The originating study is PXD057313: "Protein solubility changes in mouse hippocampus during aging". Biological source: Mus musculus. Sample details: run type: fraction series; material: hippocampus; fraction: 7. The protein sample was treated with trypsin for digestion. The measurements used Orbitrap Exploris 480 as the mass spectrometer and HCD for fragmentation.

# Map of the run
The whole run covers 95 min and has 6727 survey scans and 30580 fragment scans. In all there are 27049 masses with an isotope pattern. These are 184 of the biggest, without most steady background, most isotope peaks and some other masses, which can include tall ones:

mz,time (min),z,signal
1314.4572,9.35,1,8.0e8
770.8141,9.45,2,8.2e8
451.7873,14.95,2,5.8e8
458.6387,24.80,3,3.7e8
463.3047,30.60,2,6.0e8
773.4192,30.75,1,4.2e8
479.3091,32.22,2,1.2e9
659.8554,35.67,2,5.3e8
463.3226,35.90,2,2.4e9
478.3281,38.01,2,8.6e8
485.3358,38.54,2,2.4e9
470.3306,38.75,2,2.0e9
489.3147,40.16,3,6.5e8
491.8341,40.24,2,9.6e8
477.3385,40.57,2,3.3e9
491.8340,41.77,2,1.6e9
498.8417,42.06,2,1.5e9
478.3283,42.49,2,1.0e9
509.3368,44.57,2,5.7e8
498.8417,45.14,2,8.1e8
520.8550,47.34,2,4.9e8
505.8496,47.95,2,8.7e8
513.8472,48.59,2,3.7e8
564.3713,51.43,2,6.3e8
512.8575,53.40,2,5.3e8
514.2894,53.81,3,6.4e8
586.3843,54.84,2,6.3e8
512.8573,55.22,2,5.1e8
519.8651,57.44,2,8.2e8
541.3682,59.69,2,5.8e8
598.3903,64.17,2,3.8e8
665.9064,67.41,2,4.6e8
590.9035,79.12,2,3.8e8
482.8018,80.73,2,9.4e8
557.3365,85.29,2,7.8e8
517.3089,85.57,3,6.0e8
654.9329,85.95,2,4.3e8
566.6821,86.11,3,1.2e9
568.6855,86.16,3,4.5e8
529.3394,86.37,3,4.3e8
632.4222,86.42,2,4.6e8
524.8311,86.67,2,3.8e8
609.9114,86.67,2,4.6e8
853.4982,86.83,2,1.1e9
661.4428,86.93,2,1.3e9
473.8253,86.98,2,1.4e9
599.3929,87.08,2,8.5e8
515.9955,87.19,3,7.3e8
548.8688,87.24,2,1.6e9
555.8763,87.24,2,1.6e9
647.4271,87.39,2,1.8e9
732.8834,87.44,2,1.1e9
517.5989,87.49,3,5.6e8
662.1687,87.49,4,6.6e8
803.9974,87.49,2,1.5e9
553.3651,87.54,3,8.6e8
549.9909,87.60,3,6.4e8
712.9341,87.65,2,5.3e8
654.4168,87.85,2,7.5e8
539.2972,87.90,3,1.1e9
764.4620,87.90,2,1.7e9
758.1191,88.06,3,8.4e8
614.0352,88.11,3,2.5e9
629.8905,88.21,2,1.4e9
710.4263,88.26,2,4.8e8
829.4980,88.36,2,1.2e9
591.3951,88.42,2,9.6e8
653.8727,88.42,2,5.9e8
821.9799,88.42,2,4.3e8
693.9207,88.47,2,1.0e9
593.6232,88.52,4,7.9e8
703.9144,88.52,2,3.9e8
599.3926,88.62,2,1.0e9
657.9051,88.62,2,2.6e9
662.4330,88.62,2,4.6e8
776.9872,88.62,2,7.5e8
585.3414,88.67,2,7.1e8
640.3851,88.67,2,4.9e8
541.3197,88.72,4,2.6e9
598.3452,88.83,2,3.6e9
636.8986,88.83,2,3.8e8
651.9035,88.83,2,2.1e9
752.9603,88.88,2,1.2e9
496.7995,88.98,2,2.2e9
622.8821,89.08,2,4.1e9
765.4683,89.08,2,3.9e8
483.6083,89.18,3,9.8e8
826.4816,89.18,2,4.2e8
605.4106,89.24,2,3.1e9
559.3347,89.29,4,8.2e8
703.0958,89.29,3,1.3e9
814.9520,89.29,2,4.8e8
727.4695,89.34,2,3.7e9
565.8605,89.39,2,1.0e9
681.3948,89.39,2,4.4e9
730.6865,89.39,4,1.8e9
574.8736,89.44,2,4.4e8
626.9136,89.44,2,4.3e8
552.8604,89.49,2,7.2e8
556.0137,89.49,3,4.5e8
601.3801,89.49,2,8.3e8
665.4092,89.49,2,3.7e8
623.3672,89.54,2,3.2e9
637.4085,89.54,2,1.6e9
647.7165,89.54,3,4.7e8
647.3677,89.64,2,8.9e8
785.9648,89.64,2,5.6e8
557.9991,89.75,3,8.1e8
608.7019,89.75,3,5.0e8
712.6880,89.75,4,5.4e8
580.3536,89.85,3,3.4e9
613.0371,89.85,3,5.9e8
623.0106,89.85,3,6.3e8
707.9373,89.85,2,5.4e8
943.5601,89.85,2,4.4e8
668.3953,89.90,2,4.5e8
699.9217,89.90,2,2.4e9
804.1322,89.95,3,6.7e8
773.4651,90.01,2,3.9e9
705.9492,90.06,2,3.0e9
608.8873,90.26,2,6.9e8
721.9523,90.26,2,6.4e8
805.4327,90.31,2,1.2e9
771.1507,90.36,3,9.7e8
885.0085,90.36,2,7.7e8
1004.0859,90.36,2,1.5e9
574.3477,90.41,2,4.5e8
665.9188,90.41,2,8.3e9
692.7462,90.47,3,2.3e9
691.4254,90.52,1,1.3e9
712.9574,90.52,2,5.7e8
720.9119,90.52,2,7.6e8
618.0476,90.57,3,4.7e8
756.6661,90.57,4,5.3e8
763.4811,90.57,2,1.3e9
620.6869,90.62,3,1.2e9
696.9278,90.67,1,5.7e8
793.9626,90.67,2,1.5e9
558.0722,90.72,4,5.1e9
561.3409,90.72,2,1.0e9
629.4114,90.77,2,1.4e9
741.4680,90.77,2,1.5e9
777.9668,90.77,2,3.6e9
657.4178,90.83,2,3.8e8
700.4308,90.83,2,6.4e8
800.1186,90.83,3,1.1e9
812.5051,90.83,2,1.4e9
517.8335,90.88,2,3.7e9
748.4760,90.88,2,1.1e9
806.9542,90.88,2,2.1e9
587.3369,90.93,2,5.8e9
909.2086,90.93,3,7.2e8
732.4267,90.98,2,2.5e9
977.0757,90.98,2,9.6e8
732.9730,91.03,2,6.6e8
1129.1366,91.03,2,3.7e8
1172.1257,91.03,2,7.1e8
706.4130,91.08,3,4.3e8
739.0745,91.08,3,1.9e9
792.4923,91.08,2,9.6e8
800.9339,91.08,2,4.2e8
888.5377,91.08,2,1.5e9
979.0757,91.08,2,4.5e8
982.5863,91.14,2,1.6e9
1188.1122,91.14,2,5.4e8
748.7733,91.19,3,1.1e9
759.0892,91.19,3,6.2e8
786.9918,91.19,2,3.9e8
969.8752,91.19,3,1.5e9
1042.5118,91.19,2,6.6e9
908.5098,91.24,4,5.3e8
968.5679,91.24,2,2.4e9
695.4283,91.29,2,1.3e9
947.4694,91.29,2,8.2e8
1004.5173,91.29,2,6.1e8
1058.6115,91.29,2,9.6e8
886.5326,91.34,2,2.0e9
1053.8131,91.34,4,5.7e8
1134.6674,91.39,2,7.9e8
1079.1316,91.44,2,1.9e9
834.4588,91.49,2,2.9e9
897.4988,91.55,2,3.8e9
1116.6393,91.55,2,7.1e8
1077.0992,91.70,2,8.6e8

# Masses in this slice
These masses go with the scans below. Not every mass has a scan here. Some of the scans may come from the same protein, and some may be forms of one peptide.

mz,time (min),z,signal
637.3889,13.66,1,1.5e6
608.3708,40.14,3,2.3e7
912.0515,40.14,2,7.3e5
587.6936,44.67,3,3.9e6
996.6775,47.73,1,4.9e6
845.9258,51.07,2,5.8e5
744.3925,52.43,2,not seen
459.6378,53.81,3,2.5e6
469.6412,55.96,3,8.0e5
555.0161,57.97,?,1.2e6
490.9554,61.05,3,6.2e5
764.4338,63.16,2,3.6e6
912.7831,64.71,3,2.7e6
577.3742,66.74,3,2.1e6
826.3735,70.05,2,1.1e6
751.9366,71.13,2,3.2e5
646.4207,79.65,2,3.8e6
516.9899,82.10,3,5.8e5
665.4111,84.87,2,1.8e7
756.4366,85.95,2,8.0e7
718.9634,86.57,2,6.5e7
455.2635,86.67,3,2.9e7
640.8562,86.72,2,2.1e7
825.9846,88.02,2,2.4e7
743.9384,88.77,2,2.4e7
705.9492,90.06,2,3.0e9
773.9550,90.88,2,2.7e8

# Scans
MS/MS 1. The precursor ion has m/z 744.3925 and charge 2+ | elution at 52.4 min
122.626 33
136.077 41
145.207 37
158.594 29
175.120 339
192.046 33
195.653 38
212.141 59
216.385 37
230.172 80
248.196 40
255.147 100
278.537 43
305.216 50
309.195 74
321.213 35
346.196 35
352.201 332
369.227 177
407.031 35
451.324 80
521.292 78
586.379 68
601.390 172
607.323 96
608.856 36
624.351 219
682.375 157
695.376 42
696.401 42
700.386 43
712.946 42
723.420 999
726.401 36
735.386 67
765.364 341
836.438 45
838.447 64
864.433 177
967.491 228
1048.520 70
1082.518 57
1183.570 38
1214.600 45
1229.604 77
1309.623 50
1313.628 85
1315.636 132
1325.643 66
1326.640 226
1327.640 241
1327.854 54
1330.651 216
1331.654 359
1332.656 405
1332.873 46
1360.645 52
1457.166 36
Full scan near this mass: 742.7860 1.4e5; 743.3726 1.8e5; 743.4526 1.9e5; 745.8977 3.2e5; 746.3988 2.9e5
Identified fragments: 175.120 y1 +R, 369.227 y3 +PP, 624.351 y6 +PSA, 723.420 y7 +V, 838.447 y8 +D, 967.491 y9 +E, 1082.518 y10 +D, 521.292 b2 +[TMTpro]-TD, 765.364 b4 +ED, 864.433 b5 +V, 1048.520 b7 +PS, 255.147 y2-NH3, 352.201 y3-NH3, 607.323 y6-NH3, 836.438 a5, 735.386 p-H2O++, 305.216 whole tag
Putative peptide: [TMTpro]-TDEDVPSAPPR, probability 99%

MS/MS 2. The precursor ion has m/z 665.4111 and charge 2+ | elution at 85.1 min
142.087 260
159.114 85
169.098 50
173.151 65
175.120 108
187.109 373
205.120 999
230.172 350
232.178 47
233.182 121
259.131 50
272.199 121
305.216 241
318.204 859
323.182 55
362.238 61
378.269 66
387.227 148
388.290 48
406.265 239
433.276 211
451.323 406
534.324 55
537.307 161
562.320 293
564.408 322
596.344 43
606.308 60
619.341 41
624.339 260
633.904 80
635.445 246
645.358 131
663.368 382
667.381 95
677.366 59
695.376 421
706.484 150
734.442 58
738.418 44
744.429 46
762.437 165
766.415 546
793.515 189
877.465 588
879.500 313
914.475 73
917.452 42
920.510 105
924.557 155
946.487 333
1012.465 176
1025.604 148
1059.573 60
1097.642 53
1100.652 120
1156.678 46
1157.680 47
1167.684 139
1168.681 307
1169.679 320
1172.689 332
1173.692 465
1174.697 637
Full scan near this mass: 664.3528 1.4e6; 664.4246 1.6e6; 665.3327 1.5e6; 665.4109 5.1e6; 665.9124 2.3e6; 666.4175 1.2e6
Identified fragments: 451.323 y1 +K[TMTpro], 564.408 y2 +L, 635.445 y3 +A, 706.484 y4 +A, 793.515 y5 +S, 924.557 y6 +M, 406.265 b1 +[TMTpro]-T, 537.307 b2 +M, 624.339 b3 +S, 695.376 b4 +A, 766.415 b5 +A, 879.500 b6 +L, 677.366 b4-H2O, 378.269 a1, 596.344 a3, 667.381 a4, 738.418 a5, 305.216 whole tag
Putative peptide: [TMTpro]-TMSAALK[TMTpro], probability 99%

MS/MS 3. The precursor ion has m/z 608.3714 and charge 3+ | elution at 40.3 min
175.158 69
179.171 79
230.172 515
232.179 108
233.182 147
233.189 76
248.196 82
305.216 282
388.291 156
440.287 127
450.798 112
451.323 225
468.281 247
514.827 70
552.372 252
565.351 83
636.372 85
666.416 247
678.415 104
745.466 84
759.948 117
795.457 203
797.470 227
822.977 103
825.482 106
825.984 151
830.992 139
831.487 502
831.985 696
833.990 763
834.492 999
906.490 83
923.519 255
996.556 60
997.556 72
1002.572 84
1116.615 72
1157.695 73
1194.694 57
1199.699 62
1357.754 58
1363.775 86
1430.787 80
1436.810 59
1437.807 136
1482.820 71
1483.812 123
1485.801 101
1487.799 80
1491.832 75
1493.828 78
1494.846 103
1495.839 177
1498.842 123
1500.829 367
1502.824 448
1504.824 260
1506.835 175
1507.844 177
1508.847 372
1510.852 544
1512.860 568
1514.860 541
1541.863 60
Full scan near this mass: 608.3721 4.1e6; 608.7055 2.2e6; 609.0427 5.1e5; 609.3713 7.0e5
Identified fragments: 451.323 y1 +K[TMTpro], 552.372 y2 +T, 666.416 y3 +N, 795.457 y4 +E, 923.519 y5 +Q, 678.415 y6++ +K[TMTpro], 468.281 b1 +[TMTpro]-Y, 450.798 b2++ +K[TMTpro], 514.827 b3++ +Q, 1157.695 b4 +E, 636.372 b5++ +N, 906.490 y5-NH3, 440.287 a1, 305.216 whole tag
Putative peptide: [TMTpro]-YK[TMTpro]QENTK[TMTpro], probability 99%

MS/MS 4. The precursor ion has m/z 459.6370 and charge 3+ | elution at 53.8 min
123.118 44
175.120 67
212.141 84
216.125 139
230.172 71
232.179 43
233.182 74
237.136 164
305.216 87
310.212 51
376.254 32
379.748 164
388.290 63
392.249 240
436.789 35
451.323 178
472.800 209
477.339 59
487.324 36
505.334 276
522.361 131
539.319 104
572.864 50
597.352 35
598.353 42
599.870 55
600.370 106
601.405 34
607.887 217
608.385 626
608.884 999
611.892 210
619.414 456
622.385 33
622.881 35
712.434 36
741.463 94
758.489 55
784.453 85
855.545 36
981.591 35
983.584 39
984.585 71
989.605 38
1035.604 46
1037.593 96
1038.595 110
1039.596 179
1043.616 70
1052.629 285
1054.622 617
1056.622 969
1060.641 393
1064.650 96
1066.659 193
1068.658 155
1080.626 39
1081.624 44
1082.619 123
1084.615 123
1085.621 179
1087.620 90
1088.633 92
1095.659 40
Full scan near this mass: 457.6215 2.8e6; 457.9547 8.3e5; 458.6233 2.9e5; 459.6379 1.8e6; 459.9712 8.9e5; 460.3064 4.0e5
Identified fragments: 451.323 y1 +K[TMTpro], 522.361 y2 +A, 619.414 y3 +P, 310.212 y3++, 436.789 y5++ +PR, 392.249 b1 +[TMTpro]-S, 505.334 b2 +L, 758.489 b4 +PR, 379.748 b4++, 855.545 b5 +P, 601.405 y3-H2O, 487.324 b2-H2O, 741.463 b4-NH3, 477.339 a2, 305.216 whole tag
Putative peptide: [TMTpro]-SLPRPAK[TMTpro], probability 98%

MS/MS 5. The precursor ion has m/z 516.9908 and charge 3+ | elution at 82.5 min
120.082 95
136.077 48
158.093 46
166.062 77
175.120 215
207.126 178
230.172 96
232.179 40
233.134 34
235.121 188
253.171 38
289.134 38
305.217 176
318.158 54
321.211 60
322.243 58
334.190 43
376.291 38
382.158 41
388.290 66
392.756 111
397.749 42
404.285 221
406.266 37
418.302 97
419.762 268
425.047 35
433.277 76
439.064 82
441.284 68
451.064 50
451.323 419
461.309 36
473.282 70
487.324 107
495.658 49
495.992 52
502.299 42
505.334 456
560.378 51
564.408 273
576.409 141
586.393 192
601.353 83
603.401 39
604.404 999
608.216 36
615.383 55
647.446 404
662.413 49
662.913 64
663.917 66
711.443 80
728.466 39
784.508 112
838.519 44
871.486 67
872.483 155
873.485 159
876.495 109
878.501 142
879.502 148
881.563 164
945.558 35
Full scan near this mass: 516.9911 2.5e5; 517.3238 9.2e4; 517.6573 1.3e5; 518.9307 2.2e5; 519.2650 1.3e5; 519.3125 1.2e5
Identified fragments: 451.323 y1 +K[TMTpro], 564.408 y2 +I, 711.443 y3 +M[Oxidation], 945.558 y5 +PH, 473.282 y5++, 404.285 b1 +[TMTpro]-V, 505.334 b2 +T, 604.404 b3 +V, 838.519 b5 +PH, 419.762 b5++, 647.446 y3-CH4SO, 784.508 y4-CH4SO, 881.563 y5-CH4SO, 441.284 y5-CH4SO++, 487.324 b2-H2O, 586.393 b3-H2O, 376.291 a1, 576.409 a3, 495.658 p-CH4SO+++, 207.126 int PH-CO, 235.121 int PH, 334.190 int VPH, 382.158 int PHM[Oxidation], 305.217 whole tag, 495.992 p-CH4SO+++ isotope
Putative peptide: [TMTpro]-VTVPHM[Oxidation]IK[TMTpro], probability 99%

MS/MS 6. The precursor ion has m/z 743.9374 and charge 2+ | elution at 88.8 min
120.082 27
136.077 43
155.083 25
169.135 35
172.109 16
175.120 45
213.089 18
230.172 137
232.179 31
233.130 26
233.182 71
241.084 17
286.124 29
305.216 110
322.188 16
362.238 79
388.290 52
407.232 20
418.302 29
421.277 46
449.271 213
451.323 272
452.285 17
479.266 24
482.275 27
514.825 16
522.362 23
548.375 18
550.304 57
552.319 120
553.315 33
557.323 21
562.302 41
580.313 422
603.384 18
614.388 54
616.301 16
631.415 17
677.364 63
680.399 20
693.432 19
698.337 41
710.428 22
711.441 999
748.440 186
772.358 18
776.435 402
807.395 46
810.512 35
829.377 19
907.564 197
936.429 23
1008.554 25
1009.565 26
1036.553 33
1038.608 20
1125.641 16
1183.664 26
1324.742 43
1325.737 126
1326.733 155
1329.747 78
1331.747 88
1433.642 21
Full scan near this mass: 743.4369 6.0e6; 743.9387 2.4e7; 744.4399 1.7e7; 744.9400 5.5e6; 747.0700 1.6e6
Identified fragments: 451.323 y1 +K[TMTpro], 614.388 y2 +Y, 711.441 y3 +P, 810.512 y4 +V, 907.564 y5 +P, 1038.608 y6 +M, 1125.641 y7 +S, 362.238 b1 +[TMTpro]-G, 449.271 b2 +S, 580.313 b3 +M, 677.364 b4 +P, 776.435 b5 +V, 1036.553 b7 +PY, 693.432 y3-H2O, 562.302 b3-H2O, 421.277 a2, 552.319 a3, 748.440 a5, 1008.554 a7, 136.077 imm(Y), 305.216 whole tag, 1009.565 a7 isotope
Putative peptide: [TMTpro]-GSMPVPYK[TMTpro], probability 99%

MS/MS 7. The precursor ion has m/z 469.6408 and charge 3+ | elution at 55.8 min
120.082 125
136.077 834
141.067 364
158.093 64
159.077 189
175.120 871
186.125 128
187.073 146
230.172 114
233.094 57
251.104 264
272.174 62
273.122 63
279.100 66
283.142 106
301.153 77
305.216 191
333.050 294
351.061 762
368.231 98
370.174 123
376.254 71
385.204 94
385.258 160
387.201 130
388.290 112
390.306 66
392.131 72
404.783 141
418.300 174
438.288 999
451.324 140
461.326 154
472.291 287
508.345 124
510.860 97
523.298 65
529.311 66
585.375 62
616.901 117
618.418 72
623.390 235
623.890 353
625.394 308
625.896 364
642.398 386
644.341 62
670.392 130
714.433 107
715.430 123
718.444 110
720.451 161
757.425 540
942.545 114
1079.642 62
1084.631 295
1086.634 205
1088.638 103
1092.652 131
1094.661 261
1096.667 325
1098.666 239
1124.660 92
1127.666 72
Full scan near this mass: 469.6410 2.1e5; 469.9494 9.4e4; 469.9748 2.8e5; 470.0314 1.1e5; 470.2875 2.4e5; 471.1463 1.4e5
Identified fragments: 175.120 y1 +R, 387.201 y3 +PD, 670.392 y6 +ALV, 404.783 b2++ +[TMTpro]-K[TMTpro]A, 461.326 b3++ +L, 510.860 b4++ +V, 616.901 b6++ +PD, 158.093 y1-NH3, 273.122 y2-NH3, 370.174 y3-NH3, 305.216 whole tag
Putative peptide: [TMTpro]-K[TMTpro]ALVPDR, probability 70%

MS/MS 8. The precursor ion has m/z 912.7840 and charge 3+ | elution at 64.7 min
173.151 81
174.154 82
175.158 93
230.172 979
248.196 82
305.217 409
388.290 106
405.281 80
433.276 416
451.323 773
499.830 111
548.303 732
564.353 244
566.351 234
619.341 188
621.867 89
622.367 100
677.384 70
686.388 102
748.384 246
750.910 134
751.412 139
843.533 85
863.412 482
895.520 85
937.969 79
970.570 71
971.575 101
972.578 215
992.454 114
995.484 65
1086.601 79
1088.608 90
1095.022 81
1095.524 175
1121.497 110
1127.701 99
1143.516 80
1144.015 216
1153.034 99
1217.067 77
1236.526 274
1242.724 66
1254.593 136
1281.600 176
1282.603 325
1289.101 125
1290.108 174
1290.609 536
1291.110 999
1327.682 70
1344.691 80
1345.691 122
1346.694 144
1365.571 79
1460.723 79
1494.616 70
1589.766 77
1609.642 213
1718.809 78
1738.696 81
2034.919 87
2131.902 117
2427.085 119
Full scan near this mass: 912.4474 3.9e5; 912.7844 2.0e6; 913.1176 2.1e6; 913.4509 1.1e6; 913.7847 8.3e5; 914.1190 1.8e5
Identified fragments: 451.323 y1 +K[TMTpro], 566.351 y2 +D, 499.830 y3++ +K[TMTpro], 1127.701 y4 +E, 564.353 y4++, 1242.724 y5 +D, 621.867 y5++, 686.388 y6++ +E, 750.910 y7++ +E, 1095.022 y13++, 433.276 b1 +[TMTpro]-Q, 548.303 b2 +D, 619.341 b3 +A, 748.384 b4 +E, 863.412 b5 +D, 992.454 b6 +E, 1121.497 b7 +E, 1236.526 b8 +D, 1365.571 b9 +E, 1494.616 b10 +E, 1609.642 b11 +D, 1738.696 b12 +E, 1143.516 b14++ +K[TMTpro]D, 677.384 y6-H2O++, 1144.015 y14-NH3++, 405.281 a1, 305.217 whole tag, 622.367 y5++ isotope, 751.412 y7++ isotope, 1095.524 y13++ isotope
Putative peptide: [TMTpro]-QDAEDEEDEEDEK[TMTpro]DK[TMTpro], probability 99%

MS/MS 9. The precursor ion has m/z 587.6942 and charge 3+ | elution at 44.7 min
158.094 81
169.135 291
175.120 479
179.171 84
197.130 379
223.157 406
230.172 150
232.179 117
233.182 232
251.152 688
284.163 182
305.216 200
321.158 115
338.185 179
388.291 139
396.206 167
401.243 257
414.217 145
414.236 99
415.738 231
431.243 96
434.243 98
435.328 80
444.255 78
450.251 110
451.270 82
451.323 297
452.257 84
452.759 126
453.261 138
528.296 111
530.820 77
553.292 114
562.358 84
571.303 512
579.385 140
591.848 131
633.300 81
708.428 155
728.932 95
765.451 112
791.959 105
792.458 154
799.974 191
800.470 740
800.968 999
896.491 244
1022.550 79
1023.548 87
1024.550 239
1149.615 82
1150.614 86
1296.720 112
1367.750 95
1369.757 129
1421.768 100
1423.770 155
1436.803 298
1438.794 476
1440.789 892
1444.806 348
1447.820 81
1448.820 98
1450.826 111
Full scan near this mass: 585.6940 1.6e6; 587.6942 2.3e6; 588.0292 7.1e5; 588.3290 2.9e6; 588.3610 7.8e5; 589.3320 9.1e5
Identified fragments: 451.323 y1 +K[TMTpro], 579.385 y2 +Q, 708.428 y3 +E, 896.491 y5 +GM, 1024.550 y6 +Q, 591.848 b5++, 562.358 y2-NH3, 305.216 whole tag
Putative peptide: [TMTpro]-K[TMTpro]QGMEQK[TMTpro], probability 90%

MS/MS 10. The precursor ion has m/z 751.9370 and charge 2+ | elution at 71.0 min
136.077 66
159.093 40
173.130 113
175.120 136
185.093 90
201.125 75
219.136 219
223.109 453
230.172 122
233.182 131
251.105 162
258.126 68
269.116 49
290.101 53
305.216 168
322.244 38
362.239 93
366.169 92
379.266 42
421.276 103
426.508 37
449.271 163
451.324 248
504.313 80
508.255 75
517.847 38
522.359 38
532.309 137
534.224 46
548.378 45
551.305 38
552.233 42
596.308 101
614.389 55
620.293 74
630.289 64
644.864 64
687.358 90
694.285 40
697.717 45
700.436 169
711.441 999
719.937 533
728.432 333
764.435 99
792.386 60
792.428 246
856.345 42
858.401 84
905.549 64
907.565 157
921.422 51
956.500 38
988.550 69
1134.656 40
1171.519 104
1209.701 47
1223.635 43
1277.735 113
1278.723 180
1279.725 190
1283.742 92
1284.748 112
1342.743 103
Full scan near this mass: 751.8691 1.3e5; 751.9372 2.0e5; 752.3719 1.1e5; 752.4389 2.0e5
Relative to scan 6, this peptide measures about 16.00 Da heavier. Shared peaks include that scan's b1, b2, y1, y2, y3 and y5. Moved by the same mass: that scan's b3 to 596.308, b5 to 792.428.
Identified fragments: 451.324 y1 +K[TMTpro], 614.389 y2 +Y, 711.441 y3 +P, 907.565 y5 +PV, 362.239 b1 +[TMTpro]-G, 449.271 b2 +S, 596.308 b3 +M[Oxidation], 792.428 b5 +PV, 532.309 b3-CH4SO, 728.432 b5-CH4SO, 988.550 b7-CH4SO, 421.276 a2, 764.435 a5, 719.937 p-CH4SO++, 136.077 imm(Y), 305.216 whole tag
Putative peptide: [TMTpro]-GSM[Oxidation]PVPYK[TMTpro], probability 98%

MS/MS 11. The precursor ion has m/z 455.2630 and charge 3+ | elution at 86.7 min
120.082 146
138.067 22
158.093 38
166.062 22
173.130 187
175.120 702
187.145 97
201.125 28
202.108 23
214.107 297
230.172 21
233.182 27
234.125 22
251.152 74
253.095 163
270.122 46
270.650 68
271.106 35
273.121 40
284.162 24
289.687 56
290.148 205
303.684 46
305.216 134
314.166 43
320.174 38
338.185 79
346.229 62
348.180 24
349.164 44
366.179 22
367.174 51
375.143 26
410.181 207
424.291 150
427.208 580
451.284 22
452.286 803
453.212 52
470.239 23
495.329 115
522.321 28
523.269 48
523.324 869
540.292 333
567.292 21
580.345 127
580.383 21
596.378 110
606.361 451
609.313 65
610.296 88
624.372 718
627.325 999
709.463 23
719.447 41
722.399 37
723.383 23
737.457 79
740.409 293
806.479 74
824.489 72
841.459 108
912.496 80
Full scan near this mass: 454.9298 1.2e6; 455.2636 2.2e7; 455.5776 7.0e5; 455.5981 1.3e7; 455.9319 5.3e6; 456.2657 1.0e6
Identified fragments: 175.120 y1 +R, 290.148 y2 +D, 427.208 y3 +H, 214.107 y3++, 540.292 y4 +L, 270.650 y4++, 627.325 y5 +S, 314.166 y5++, 740.409 y6 +L, 841.459 y7 +T, 912.496 y8 +A, 452.286 b1 +[TMTpro]-F, 523.324 b2 +A, 624.372 b3 +T, 737.457 b4 +L, 824.489 b5 +S, 158.093 y1-NH3, 273.121 y2-NH3, 410.181 y3-NH3, 523.269 y4-NH3, 609.313 y5-H2O, 610.296 y5-NH3, 722.399 y6-H2O, 723.383 y6-NH3, 606.361 b3-H2O, 719.447 b4-H2O, 806.479 b5-H2O, 424.291 a1, 495.329 a2, 596.378 a3, 709.463 a4, 173.130 int LS-CO, 201.125 int LS, 251.152 int LH, 253.095 int HD, 320.174 int SLH-H2O, 338.185 int SLH, 366.179 int LHD, 453.212 int SLHD, 120.082 imm(F), 305.216 whole tag
Putative peptide: [TMTpro]-FATLSLHDR, probability 99%

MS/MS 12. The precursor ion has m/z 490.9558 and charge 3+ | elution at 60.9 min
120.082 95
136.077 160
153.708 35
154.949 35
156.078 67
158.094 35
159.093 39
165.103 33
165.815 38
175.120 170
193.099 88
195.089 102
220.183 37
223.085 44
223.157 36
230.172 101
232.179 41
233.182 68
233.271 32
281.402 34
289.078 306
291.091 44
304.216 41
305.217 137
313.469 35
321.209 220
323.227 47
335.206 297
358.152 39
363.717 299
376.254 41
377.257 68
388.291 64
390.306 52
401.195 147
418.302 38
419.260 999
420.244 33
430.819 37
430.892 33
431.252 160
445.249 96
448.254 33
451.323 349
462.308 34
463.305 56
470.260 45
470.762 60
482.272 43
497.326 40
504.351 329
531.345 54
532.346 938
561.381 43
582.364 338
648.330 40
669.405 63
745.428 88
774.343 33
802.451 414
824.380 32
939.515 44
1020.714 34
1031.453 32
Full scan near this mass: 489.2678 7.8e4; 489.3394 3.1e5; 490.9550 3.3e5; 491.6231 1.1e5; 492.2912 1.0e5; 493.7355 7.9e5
Identified fragments: 451.323 y1 +K[TMTpro], 582.364 y2 +M, 745.428 y3 +Y, 802.451 y4 +G, 939.515 y5 +H, 470.260 y5++, 419.260 b1 +[TMTpro]-N, 532.346 b2 +I, 669.405 b3 +H, 335.206 b3++, 363.717 b4++ +G, 445.249 b5++ +Y, 504.351 a2, 195.089 int HG, 358.152 int HGY, 136.077 imm(Y), 305.217 whole tag
Putative peptide: [TMTpro]-NIHGYMK[TMTpro], probability 99%

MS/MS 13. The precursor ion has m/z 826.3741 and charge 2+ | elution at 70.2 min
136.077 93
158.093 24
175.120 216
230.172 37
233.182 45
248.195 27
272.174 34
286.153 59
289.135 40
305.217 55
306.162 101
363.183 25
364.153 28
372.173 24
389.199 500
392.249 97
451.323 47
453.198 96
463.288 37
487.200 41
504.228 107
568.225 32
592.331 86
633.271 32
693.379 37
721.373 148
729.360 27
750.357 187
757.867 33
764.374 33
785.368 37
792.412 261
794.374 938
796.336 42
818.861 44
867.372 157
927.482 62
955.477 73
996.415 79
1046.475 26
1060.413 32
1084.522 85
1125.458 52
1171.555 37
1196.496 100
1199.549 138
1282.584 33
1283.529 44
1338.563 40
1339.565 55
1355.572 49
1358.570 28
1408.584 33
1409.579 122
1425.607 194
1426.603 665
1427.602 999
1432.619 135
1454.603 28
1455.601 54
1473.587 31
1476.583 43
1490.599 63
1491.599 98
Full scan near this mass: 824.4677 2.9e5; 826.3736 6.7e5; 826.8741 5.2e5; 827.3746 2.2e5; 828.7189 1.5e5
Identified fragments: 175.120 y1 +R, 306.162 y2 +M, 453.198 y3 +M[Oxidation], 568.225 y4 +D, 1060.413 y8, 392.249 b1 +[TMTpro]-S, 463.288 b2 +A, 592.331 b3 +E, 721.373 b4 +E, 792.412 b5 +A, 955.477 b6 +Y, 1084.522 b7 +E, 1199.549 b8 +D, 158.093 y1-NH3, 289.135 y2-NH3, 389.199 y3-CH4SO, 504.228 y4-CH4SO, 633.271 y5-CH4SO, 796.336 y6-CH4SO, 867.372 y7-CH4SO, 996.415 y8-CH4SO, 1125.458 y9-CH4SO, 1196.496 y10-CH4SO, 1282.584 b9-CH4SO, 693.379 a4, 927.482 a6, 1171.555 a8, 794.374 p-CH4SO++, 364.153 int EAY, 136.077 imm(Y), 305.217 whole tag
Putative peptide: [TMTpro]-SAEEAYEDM[Oxidation]MR, probability 98%

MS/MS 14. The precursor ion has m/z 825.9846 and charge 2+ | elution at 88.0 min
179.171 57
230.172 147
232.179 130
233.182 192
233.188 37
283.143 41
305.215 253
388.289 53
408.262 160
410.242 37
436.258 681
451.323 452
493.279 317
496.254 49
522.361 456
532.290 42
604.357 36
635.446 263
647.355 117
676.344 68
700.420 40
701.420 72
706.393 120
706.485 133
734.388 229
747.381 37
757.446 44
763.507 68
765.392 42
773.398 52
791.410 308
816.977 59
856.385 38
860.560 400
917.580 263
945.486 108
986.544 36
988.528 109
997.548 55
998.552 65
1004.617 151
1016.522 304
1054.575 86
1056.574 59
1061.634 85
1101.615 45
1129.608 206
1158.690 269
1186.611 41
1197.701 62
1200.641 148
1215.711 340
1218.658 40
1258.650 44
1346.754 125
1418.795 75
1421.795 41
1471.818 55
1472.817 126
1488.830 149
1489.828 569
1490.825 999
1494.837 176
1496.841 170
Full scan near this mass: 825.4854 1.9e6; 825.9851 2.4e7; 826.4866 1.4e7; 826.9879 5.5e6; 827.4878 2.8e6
Identified fragments: 451.323 y1 +K[TMTpro], 522.361 y2 +A, 635.446 y3 +L, 706.485 y4 +A, 763.507 y5 +G, 860.560 y6 +P, 917.580 y7 +G, 1004.617 y8 +S, 1061.634 y9 +G, 1158.690 y10 +P, 1215.711 y11 +G, 436.258 b1 +[TMTpro]-M, 493.279 b2 +G, 647.355 b4 +PG, 734.388 b5 +S, 791.410 b6 +G, 945.486 b8 +PG, 1016.522 b9 +A, 1129.608 b10 +L, 1200.641 b11 +A, 1197.701 y11-H2O, 773.398 b6-H2O, 408.262 a1, 706.393 a5, 988.528 a9, 1101.615 a10, 816.977 p-H2O++, 283.143 int GPGA, 410.242 int PGALA, 305.215 whole tag
Putative peptide: [TMTpro]-MGPGSGPGALAK[TMTpro], probability 99%

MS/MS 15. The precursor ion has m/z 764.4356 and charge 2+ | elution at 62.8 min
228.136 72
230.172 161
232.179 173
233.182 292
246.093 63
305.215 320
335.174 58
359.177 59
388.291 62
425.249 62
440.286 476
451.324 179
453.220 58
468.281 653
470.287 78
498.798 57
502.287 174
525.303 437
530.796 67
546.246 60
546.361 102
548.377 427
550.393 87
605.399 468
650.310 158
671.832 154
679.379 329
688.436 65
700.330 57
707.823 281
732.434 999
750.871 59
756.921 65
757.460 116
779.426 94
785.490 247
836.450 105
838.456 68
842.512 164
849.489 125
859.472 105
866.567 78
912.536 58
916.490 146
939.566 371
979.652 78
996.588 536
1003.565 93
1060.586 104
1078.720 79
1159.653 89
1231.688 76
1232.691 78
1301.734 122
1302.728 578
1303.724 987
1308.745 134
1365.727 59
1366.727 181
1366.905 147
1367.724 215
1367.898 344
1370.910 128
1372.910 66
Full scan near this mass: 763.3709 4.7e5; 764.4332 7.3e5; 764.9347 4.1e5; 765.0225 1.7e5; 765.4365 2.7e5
Identified fragments: 451.324 y1 +K[TMTpro], 548.377 y2 +P, 605.399 y3 +G, 849.489 y5 +PM[Oxidation], 425.249 y5++, 1003.565 y7 +PG, 502.287 y7++, 1060.586 y8 +G, 530.796 y8++, 468.281 b1 +[TMTpro]-Y, 525.303 b2 +G, 679.379 b4 +PG, 688.436 y4-CH4SO, 785.490 y5-CH4SO, 842.512 y6-CH4SO, 939.566 y7-CH4SO, 470.287 y7-CH4SO++, 996.588 y8-CH4SO, 498.798 y8-CH4SO++, 859.472 b6-CH4SO, 916.490 b7-CH4SO, 440.286 a1, 732.434 p-CH4SO++, 305.215 whole tag
Putative peptide: [TMTpro]-YGPGPM[Oxidation]GPK[TMTpro], probability 99%

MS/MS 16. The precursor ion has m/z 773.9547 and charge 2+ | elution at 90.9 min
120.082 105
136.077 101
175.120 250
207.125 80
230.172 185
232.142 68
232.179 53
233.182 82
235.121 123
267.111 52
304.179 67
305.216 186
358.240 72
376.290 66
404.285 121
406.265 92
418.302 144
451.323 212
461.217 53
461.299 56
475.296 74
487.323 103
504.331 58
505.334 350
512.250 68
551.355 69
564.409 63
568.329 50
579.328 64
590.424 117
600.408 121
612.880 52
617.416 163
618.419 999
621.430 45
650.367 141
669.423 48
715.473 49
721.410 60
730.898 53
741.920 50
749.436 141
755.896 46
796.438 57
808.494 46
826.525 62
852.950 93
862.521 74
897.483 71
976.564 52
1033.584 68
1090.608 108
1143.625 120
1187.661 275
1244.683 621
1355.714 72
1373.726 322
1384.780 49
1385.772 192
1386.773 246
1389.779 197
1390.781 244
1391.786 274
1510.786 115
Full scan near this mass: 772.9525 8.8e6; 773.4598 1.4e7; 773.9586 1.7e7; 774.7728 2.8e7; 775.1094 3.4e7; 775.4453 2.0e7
Identified fragments: 175.120 y1 +R, 232.142 y2 +G, 796.438 y8, 897.483 y9 +T, 1143.625 y11 +FV, 404.285 b1 +[TMTpro]-V, 551.355 b2 +F, 808.494 b5 +VTG, 512.250 y5-NH3, 721.410 y7-H2O, 376.290 a1, 120.082 imm(F), 305.216 whole tag
Putative peptide: [TMTpro]-VFVTGPLPAEGR, probability 90%

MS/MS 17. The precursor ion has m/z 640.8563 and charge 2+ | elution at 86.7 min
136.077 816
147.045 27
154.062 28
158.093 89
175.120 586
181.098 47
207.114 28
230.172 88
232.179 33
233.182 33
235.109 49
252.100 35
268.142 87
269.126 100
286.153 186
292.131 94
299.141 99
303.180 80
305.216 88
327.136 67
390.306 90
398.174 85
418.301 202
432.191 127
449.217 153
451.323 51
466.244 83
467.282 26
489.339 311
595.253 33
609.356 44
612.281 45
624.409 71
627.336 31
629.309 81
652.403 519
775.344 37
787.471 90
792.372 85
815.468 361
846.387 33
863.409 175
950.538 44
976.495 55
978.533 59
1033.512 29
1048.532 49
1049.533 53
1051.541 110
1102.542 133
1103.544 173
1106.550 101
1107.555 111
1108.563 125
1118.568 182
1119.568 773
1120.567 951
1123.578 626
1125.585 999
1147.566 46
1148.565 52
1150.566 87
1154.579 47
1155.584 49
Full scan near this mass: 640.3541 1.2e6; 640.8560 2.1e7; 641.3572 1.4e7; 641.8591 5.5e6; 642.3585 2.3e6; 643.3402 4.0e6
Identified fragments: 175.120 y1 +R, 303.180 y2 +Q, 466.244 y3 +Y, 629.309 y4 +Y, 792.372 y5 +Y, 863.409 y6 +A, 418.301 b1 +[TMTpro]-L, 489.339 b2 +A, 652.403 b3 +Y, 815.468 b4 +Y, 978.533 b5 +Y, 158.093 y1-NH3, 286.153 y2-NH3, 449.217 y3-NH3, 612.281 y4-NH3, 775.344 y5-NH3, 846.387 y6-NH3, 390.306 a1, 624.409 a3, 787.471 a4, 950.538 a5, 398.174 int AYY, 136.077 imm(Y), 305.216 whole tag
Putative peptide: [TMTpro]-LAYYYQR, probability 99%

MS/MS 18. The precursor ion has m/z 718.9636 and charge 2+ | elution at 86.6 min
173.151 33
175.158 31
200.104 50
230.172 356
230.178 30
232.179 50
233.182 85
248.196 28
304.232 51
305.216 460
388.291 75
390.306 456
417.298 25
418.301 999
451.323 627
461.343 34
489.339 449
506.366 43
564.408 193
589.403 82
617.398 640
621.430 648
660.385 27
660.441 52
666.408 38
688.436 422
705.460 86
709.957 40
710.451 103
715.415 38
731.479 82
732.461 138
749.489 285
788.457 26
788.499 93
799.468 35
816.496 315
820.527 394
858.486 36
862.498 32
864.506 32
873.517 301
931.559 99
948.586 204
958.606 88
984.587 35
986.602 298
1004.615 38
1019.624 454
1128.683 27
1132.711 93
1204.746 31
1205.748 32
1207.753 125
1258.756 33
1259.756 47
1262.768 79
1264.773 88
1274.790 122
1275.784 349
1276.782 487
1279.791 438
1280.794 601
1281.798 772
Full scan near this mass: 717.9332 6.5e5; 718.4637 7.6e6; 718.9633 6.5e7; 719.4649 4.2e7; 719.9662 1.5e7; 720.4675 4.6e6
Identified fragments: 451.323 y1 +K[TMTpro], 564.408 y2 +L, 621.430 y3 +G, 749.489 y4 +Q, 820.527 y5 +A, 948.586 y6 +Q, 1019.624 y7 +A, 418.301 b1 +[TMTpro]-I, 489.339 b2 +A, 617.398 b3 +Q, 688.436 b4 +A, 816.496 b5 +Q, 873.517 b6 +G, 986.602 b7 +L, 731.479 y4-H2O, 732.461 y4-NH3, 931.559 y6-NH3, 799.468 b5-NH3, 390.306 a1, 461.343 a2, 589.403 a3, 660.441 a4, 788.499 a5, 958.606 a7, 709.957 p-H2O++, 710.451 p-NH3++, 200.104 int AQ, 305.216 whole tag
Putative peptide: [TMTpro]-IAQAQGLK[TMTpro], probability 99%

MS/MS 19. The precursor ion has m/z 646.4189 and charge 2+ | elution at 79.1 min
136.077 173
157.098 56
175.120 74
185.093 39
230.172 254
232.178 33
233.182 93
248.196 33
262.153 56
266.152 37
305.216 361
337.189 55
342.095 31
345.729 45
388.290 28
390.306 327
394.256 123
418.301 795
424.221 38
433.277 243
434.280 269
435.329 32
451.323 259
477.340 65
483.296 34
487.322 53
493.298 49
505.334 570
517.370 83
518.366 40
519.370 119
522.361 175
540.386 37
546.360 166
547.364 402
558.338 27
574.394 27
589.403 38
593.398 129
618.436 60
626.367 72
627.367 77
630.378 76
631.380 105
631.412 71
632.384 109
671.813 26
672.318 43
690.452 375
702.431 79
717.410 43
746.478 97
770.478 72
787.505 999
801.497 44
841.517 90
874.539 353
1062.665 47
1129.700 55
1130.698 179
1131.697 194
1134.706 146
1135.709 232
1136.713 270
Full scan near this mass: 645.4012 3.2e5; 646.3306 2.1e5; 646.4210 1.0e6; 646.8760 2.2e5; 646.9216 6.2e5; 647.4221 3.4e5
Identified fragments: 451.323 y1 +K[TMTpro], 522.361 y2 +A, 593.398 y3 +A, 690.452 y4 +P, 345.729 y4++, 787.505 y5 +P, 394.256 y5++, 874.539 y6 +S, 418.301 b1 +[TMTpro]-L, 505.334 b2 +S, 770.478 b5 +PPA, 841.517 b6 +A, 487.322 b2-H2O, 390.306 a1, 477.340 a2, 574.394 a3, 157.098 int SP-CO, 185.093 int SP, 266.152 int PPA, 337.189 int PPAA, 305.216 whole tag
Putative peptide: [TMTpro]-LSPPAAK[TMTpro], probability 99%

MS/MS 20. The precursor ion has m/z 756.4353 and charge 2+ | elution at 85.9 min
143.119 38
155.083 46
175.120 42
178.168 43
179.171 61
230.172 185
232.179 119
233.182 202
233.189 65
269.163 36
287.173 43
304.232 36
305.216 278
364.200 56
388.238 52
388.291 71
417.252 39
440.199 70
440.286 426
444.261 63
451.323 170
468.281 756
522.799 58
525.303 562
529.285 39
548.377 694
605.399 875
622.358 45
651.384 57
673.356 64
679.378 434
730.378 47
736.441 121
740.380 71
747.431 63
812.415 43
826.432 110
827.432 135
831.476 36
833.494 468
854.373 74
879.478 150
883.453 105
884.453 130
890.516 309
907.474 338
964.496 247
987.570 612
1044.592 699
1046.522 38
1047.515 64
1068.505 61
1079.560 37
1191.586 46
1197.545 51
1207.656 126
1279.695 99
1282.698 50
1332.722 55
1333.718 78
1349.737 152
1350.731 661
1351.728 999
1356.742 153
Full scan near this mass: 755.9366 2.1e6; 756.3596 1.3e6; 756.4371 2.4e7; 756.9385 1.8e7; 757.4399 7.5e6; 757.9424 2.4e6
Relative to scan 15, the neutral mass is about 16.00 Da lighter. The peaks in common include scan 15's b1, b2, b4, y1, y2 and y3. Shifted by that mass, divided by the ion's charge: that scan's y5 to 833.494, y5++ to 417.252, y7 to 987.570, y8 to 1044.592, y8++ to 522.799.
Identified fragments: 451.323 y1 +K[TMTpro], 548.377 y2 +P, 605.399 y3 +G, 736.441 y4 +M, 833.494 y5 +P, 417.252 y5++, 890.516 y6 +G, 987.570 y7 +P, 1044.592 y8 +G, 522.799 y8++, 468.281 b1 +[TMTpro]-Y, 525.303 b2 +G, 622.358 b3 +P, 679.378 b4 +G, 907.474 b6 +PM, 964.496 b7 +G, 440.286 a1, 651.384 a4, 879.478 a6, 747.431 p-H2O++, 155.083 int GP, 440.199 int PGPMG, 305.216 whole tag
Putative peptide: [TMTpro]-YGPGPMGPK[TMTpro], probability 99%

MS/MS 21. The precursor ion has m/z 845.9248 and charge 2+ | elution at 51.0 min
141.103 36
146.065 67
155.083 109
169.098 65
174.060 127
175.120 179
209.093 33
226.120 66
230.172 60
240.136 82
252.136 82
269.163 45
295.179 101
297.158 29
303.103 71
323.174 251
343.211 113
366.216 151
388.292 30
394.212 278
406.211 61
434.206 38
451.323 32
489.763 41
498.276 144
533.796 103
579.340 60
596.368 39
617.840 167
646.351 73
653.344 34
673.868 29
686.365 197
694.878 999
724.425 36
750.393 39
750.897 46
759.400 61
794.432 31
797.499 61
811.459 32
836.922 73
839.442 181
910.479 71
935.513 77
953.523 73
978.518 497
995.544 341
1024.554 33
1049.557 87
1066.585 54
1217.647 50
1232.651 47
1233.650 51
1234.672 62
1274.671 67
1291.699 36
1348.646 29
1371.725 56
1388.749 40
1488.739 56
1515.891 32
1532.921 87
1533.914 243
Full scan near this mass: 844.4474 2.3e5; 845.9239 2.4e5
Identified fragments: 175.120 y1 +R, 343.211 y3 +PA, 596.368 y5 +PR, 724.425 y7 +GA, 811.459 y8 +S, 995.544 y10 +PS, 498.276 y10++, 1066.585 y11 +A, 533.796 y11++, 1234.672 y13 +PA, 617.840 y13++, 1291.699 y14 +G, 646.351 y14++, 1388.749 y15 +P, 694.878 y15++, 759.400 y16++ +E, 174.060 b1 +[Acetyl]-M, 303.103 b2 +E, 1348.646 b14, 579.340 y5-NH3, 794.432 y8-NH3, 978.518 y10-NH3, 489.763 y10-NH3++, 1049.557 y11-NH3, 1217.647 y13-NH3, 1274.671 y14-NH3, 1371.725 y15-NH3, 686.365 y15-NH3++, 750.393 y16-H2O++, 146.065 a1, 836.922 p-H2O++, 141.103 int PA-CO, 155.083 int PG, 169.098 int PA, 226.120 int GPA, 240.136 int PAA, 252.136 int PGP, 297.158 int GPAA, 323.174 int PGPA, 394.212 int PGPAA, 750.897 y16-H2O++ isotope
Putative peptide: [Acetyl]-MEPGPAAPSSGAPRPAR, probability 99%

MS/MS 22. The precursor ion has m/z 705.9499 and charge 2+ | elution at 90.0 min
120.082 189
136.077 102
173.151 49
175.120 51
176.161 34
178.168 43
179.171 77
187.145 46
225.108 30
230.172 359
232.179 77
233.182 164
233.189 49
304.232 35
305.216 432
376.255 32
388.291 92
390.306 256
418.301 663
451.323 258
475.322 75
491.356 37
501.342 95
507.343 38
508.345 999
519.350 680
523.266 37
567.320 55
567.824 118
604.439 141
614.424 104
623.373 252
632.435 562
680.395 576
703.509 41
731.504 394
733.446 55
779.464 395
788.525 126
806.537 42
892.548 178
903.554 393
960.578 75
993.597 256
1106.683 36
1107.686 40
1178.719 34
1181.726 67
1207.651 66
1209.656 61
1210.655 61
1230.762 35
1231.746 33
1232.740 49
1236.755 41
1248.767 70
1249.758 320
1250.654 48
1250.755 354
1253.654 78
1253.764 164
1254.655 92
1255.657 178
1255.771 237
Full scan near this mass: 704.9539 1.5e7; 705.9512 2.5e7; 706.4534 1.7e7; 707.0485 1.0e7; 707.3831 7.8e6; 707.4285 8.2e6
Identified fragments: 451.323 y1 +K[TMTpro], 508.345 y2 +G, 623.373 y3 +D, 680.395 y4 +G, 779.464 y5 +V, 892.548 y6 +I, 993.597 y7 +T, 418.301 b1 +[TMTpro]-L, 519.350 b2 +T, 632.435 b3 +I, 731.504 b4 +V, 788.525 b5 +G, 903.554 b6 +D, 960.578 b7 +G, 501.342 b2-H2O, 614.424 b3-H2O, 390.306 a1, 491.356 a2, 604.439 a3, 703.509 a4, 305.216 whole tag
Putative peptide: [TMTpro]-LTIVGDGK[TMTpro], probability 99%

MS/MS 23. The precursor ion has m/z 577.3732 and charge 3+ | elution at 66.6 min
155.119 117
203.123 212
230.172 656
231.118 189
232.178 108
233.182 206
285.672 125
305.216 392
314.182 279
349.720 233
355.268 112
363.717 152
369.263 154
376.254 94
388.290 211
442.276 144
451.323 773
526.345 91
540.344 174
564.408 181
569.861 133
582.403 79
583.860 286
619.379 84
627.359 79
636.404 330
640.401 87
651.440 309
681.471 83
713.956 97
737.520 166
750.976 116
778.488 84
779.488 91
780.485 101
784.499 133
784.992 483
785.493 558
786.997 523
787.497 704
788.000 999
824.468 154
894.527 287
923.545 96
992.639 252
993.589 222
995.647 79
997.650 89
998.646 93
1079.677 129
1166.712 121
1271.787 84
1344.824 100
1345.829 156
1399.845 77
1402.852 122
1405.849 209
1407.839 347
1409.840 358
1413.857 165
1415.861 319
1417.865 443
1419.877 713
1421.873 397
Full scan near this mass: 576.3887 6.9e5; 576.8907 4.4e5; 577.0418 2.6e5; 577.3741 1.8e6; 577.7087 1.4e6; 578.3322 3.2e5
Identified fragments: 451.323 y1 +K[TMTpro], 564.408 y2 +I, 651.440 y3 +S, 780.485 y4 +E, 894.527 y5 +N, 993.589 y6 +V, 737.520 b1 +[TMTpro]-K[TMTpro], 369.263 b1++, 1079.677 b4 +VNE, 540.344 b4++, 1166.712 b5 +S, 583.860 b5++, 640.401 b6++ +I, 305.216 whole tag
Putative peptide: [TMTpro]-K[TMTpro]VNESIK[TMTpro], probability 99%

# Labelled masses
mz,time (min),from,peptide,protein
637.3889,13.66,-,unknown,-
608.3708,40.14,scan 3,[TMTpro]-YK[TMTpro]QENTK[TMTpro],Rab3gap2
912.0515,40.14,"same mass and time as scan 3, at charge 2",[TMTpro]-YK[TMTpro]QENTK[TMTpro],Rab3gap2
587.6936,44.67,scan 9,[TMTpro]-K[TMTpro]QGMEQK[TMTpro],Bsn
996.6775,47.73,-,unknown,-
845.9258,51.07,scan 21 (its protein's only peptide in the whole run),[Acetyl]-MEPGPAAPSSGAPRPAR,Slc12a2 (rests on one peptide)
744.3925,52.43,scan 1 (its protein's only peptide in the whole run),[TMTpro]-TDEDVPSAPPR,Ptprs (rests on one peptide)
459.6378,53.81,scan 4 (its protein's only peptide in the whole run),[TMTpro]-SLPRPAK[TMTpro],Nav1 (rests on one peptide)
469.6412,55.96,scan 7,[TMTpro]-K[TMTpro]ALVPDR (uncertain),"Htt, if the peptide is right"
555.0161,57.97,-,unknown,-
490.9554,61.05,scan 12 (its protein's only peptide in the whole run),[TMTpro]-NIHGYMK[TMTpro],Rad50 (rests on one peptide)
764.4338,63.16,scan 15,[TMTpro]-YGPGPM[Oxidation]GPK[TMTpro],Bsn
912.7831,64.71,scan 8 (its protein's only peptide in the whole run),[TMTpro]-QDAEDEEDEEDEK[TMTpro]DK[TMTpro],Nudc (rests on one peptide)
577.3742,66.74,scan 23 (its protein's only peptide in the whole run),[TMTpro]-K[TMTpro]VNESIK[TMTpro],Lmbrd2 (rests on one peptide)
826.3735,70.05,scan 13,[TMTpro]-SAEEAYEDM[Oxidation]MR,Bsn
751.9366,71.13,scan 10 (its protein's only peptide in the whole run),[TMTpro]-GSM[Oxidation]PVPYK[TMTpro],Rem2 (rests on one peptide)
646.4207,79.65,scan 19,[TMTpro]-LSPPAAK[TMTpro],Rab3gap2
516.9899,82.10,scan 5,[TMTpro]-VTVPHM[Oxidation]IK[TMTpro],Rasgrf2
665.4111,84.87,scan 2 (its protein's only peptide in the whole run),[TMTpro]-TMSAALK[TMTpro],Dbt (rests on one peptide)
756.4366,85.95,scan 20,[TMTpro]-YGPGPMGPK[TMTpro],Bsn
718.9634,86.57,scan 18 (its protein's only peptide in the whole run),[TMTpro]-IAQAQGLK[TMTpro],Hint2 (rests on one peptide)
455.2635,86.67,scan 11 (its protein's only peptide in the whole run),[TMTpro]-FATLSLHDR,Wdr20 (rests on one peptide)
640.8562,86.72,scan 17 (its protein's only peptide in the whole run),[TMTpro]-LAYYYQR,Srp54 (rests on one peptide)
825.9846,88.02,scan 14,[TMTpro]-MGPGSGPGALAK[TMTpro],Bsn
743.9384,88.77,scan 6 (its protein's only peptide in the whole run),[TMTpro]-GSMPVPYK[TMTpro],Rem2 (rests on one peptide)
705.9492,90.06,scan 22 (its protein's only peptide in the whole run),[TMTpro]-LTIVGDGK[TMTpro],Gria2 (rests on one peptide)
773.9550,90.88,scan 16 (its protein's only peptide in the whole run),[TMTpro]-VFVTGPLPAEGR,Grhpr (rests on one peptide)

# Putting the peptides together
- Scans 3 and 19: 2 peptides of RAB3 GTPase activating protein subunit 2 (Rab3gap2, E9QKE4). These scans cover residues 688-694 and 906-912 of its 1387 residues.
- Scans 9, 13, 14, 15 and 20: 4 peptides of Protein bassoon (Bsn, O88737). These scans cover residues 418-429, 1193-1203, 3343-3351 and 3371-3377 of its 3942 residues.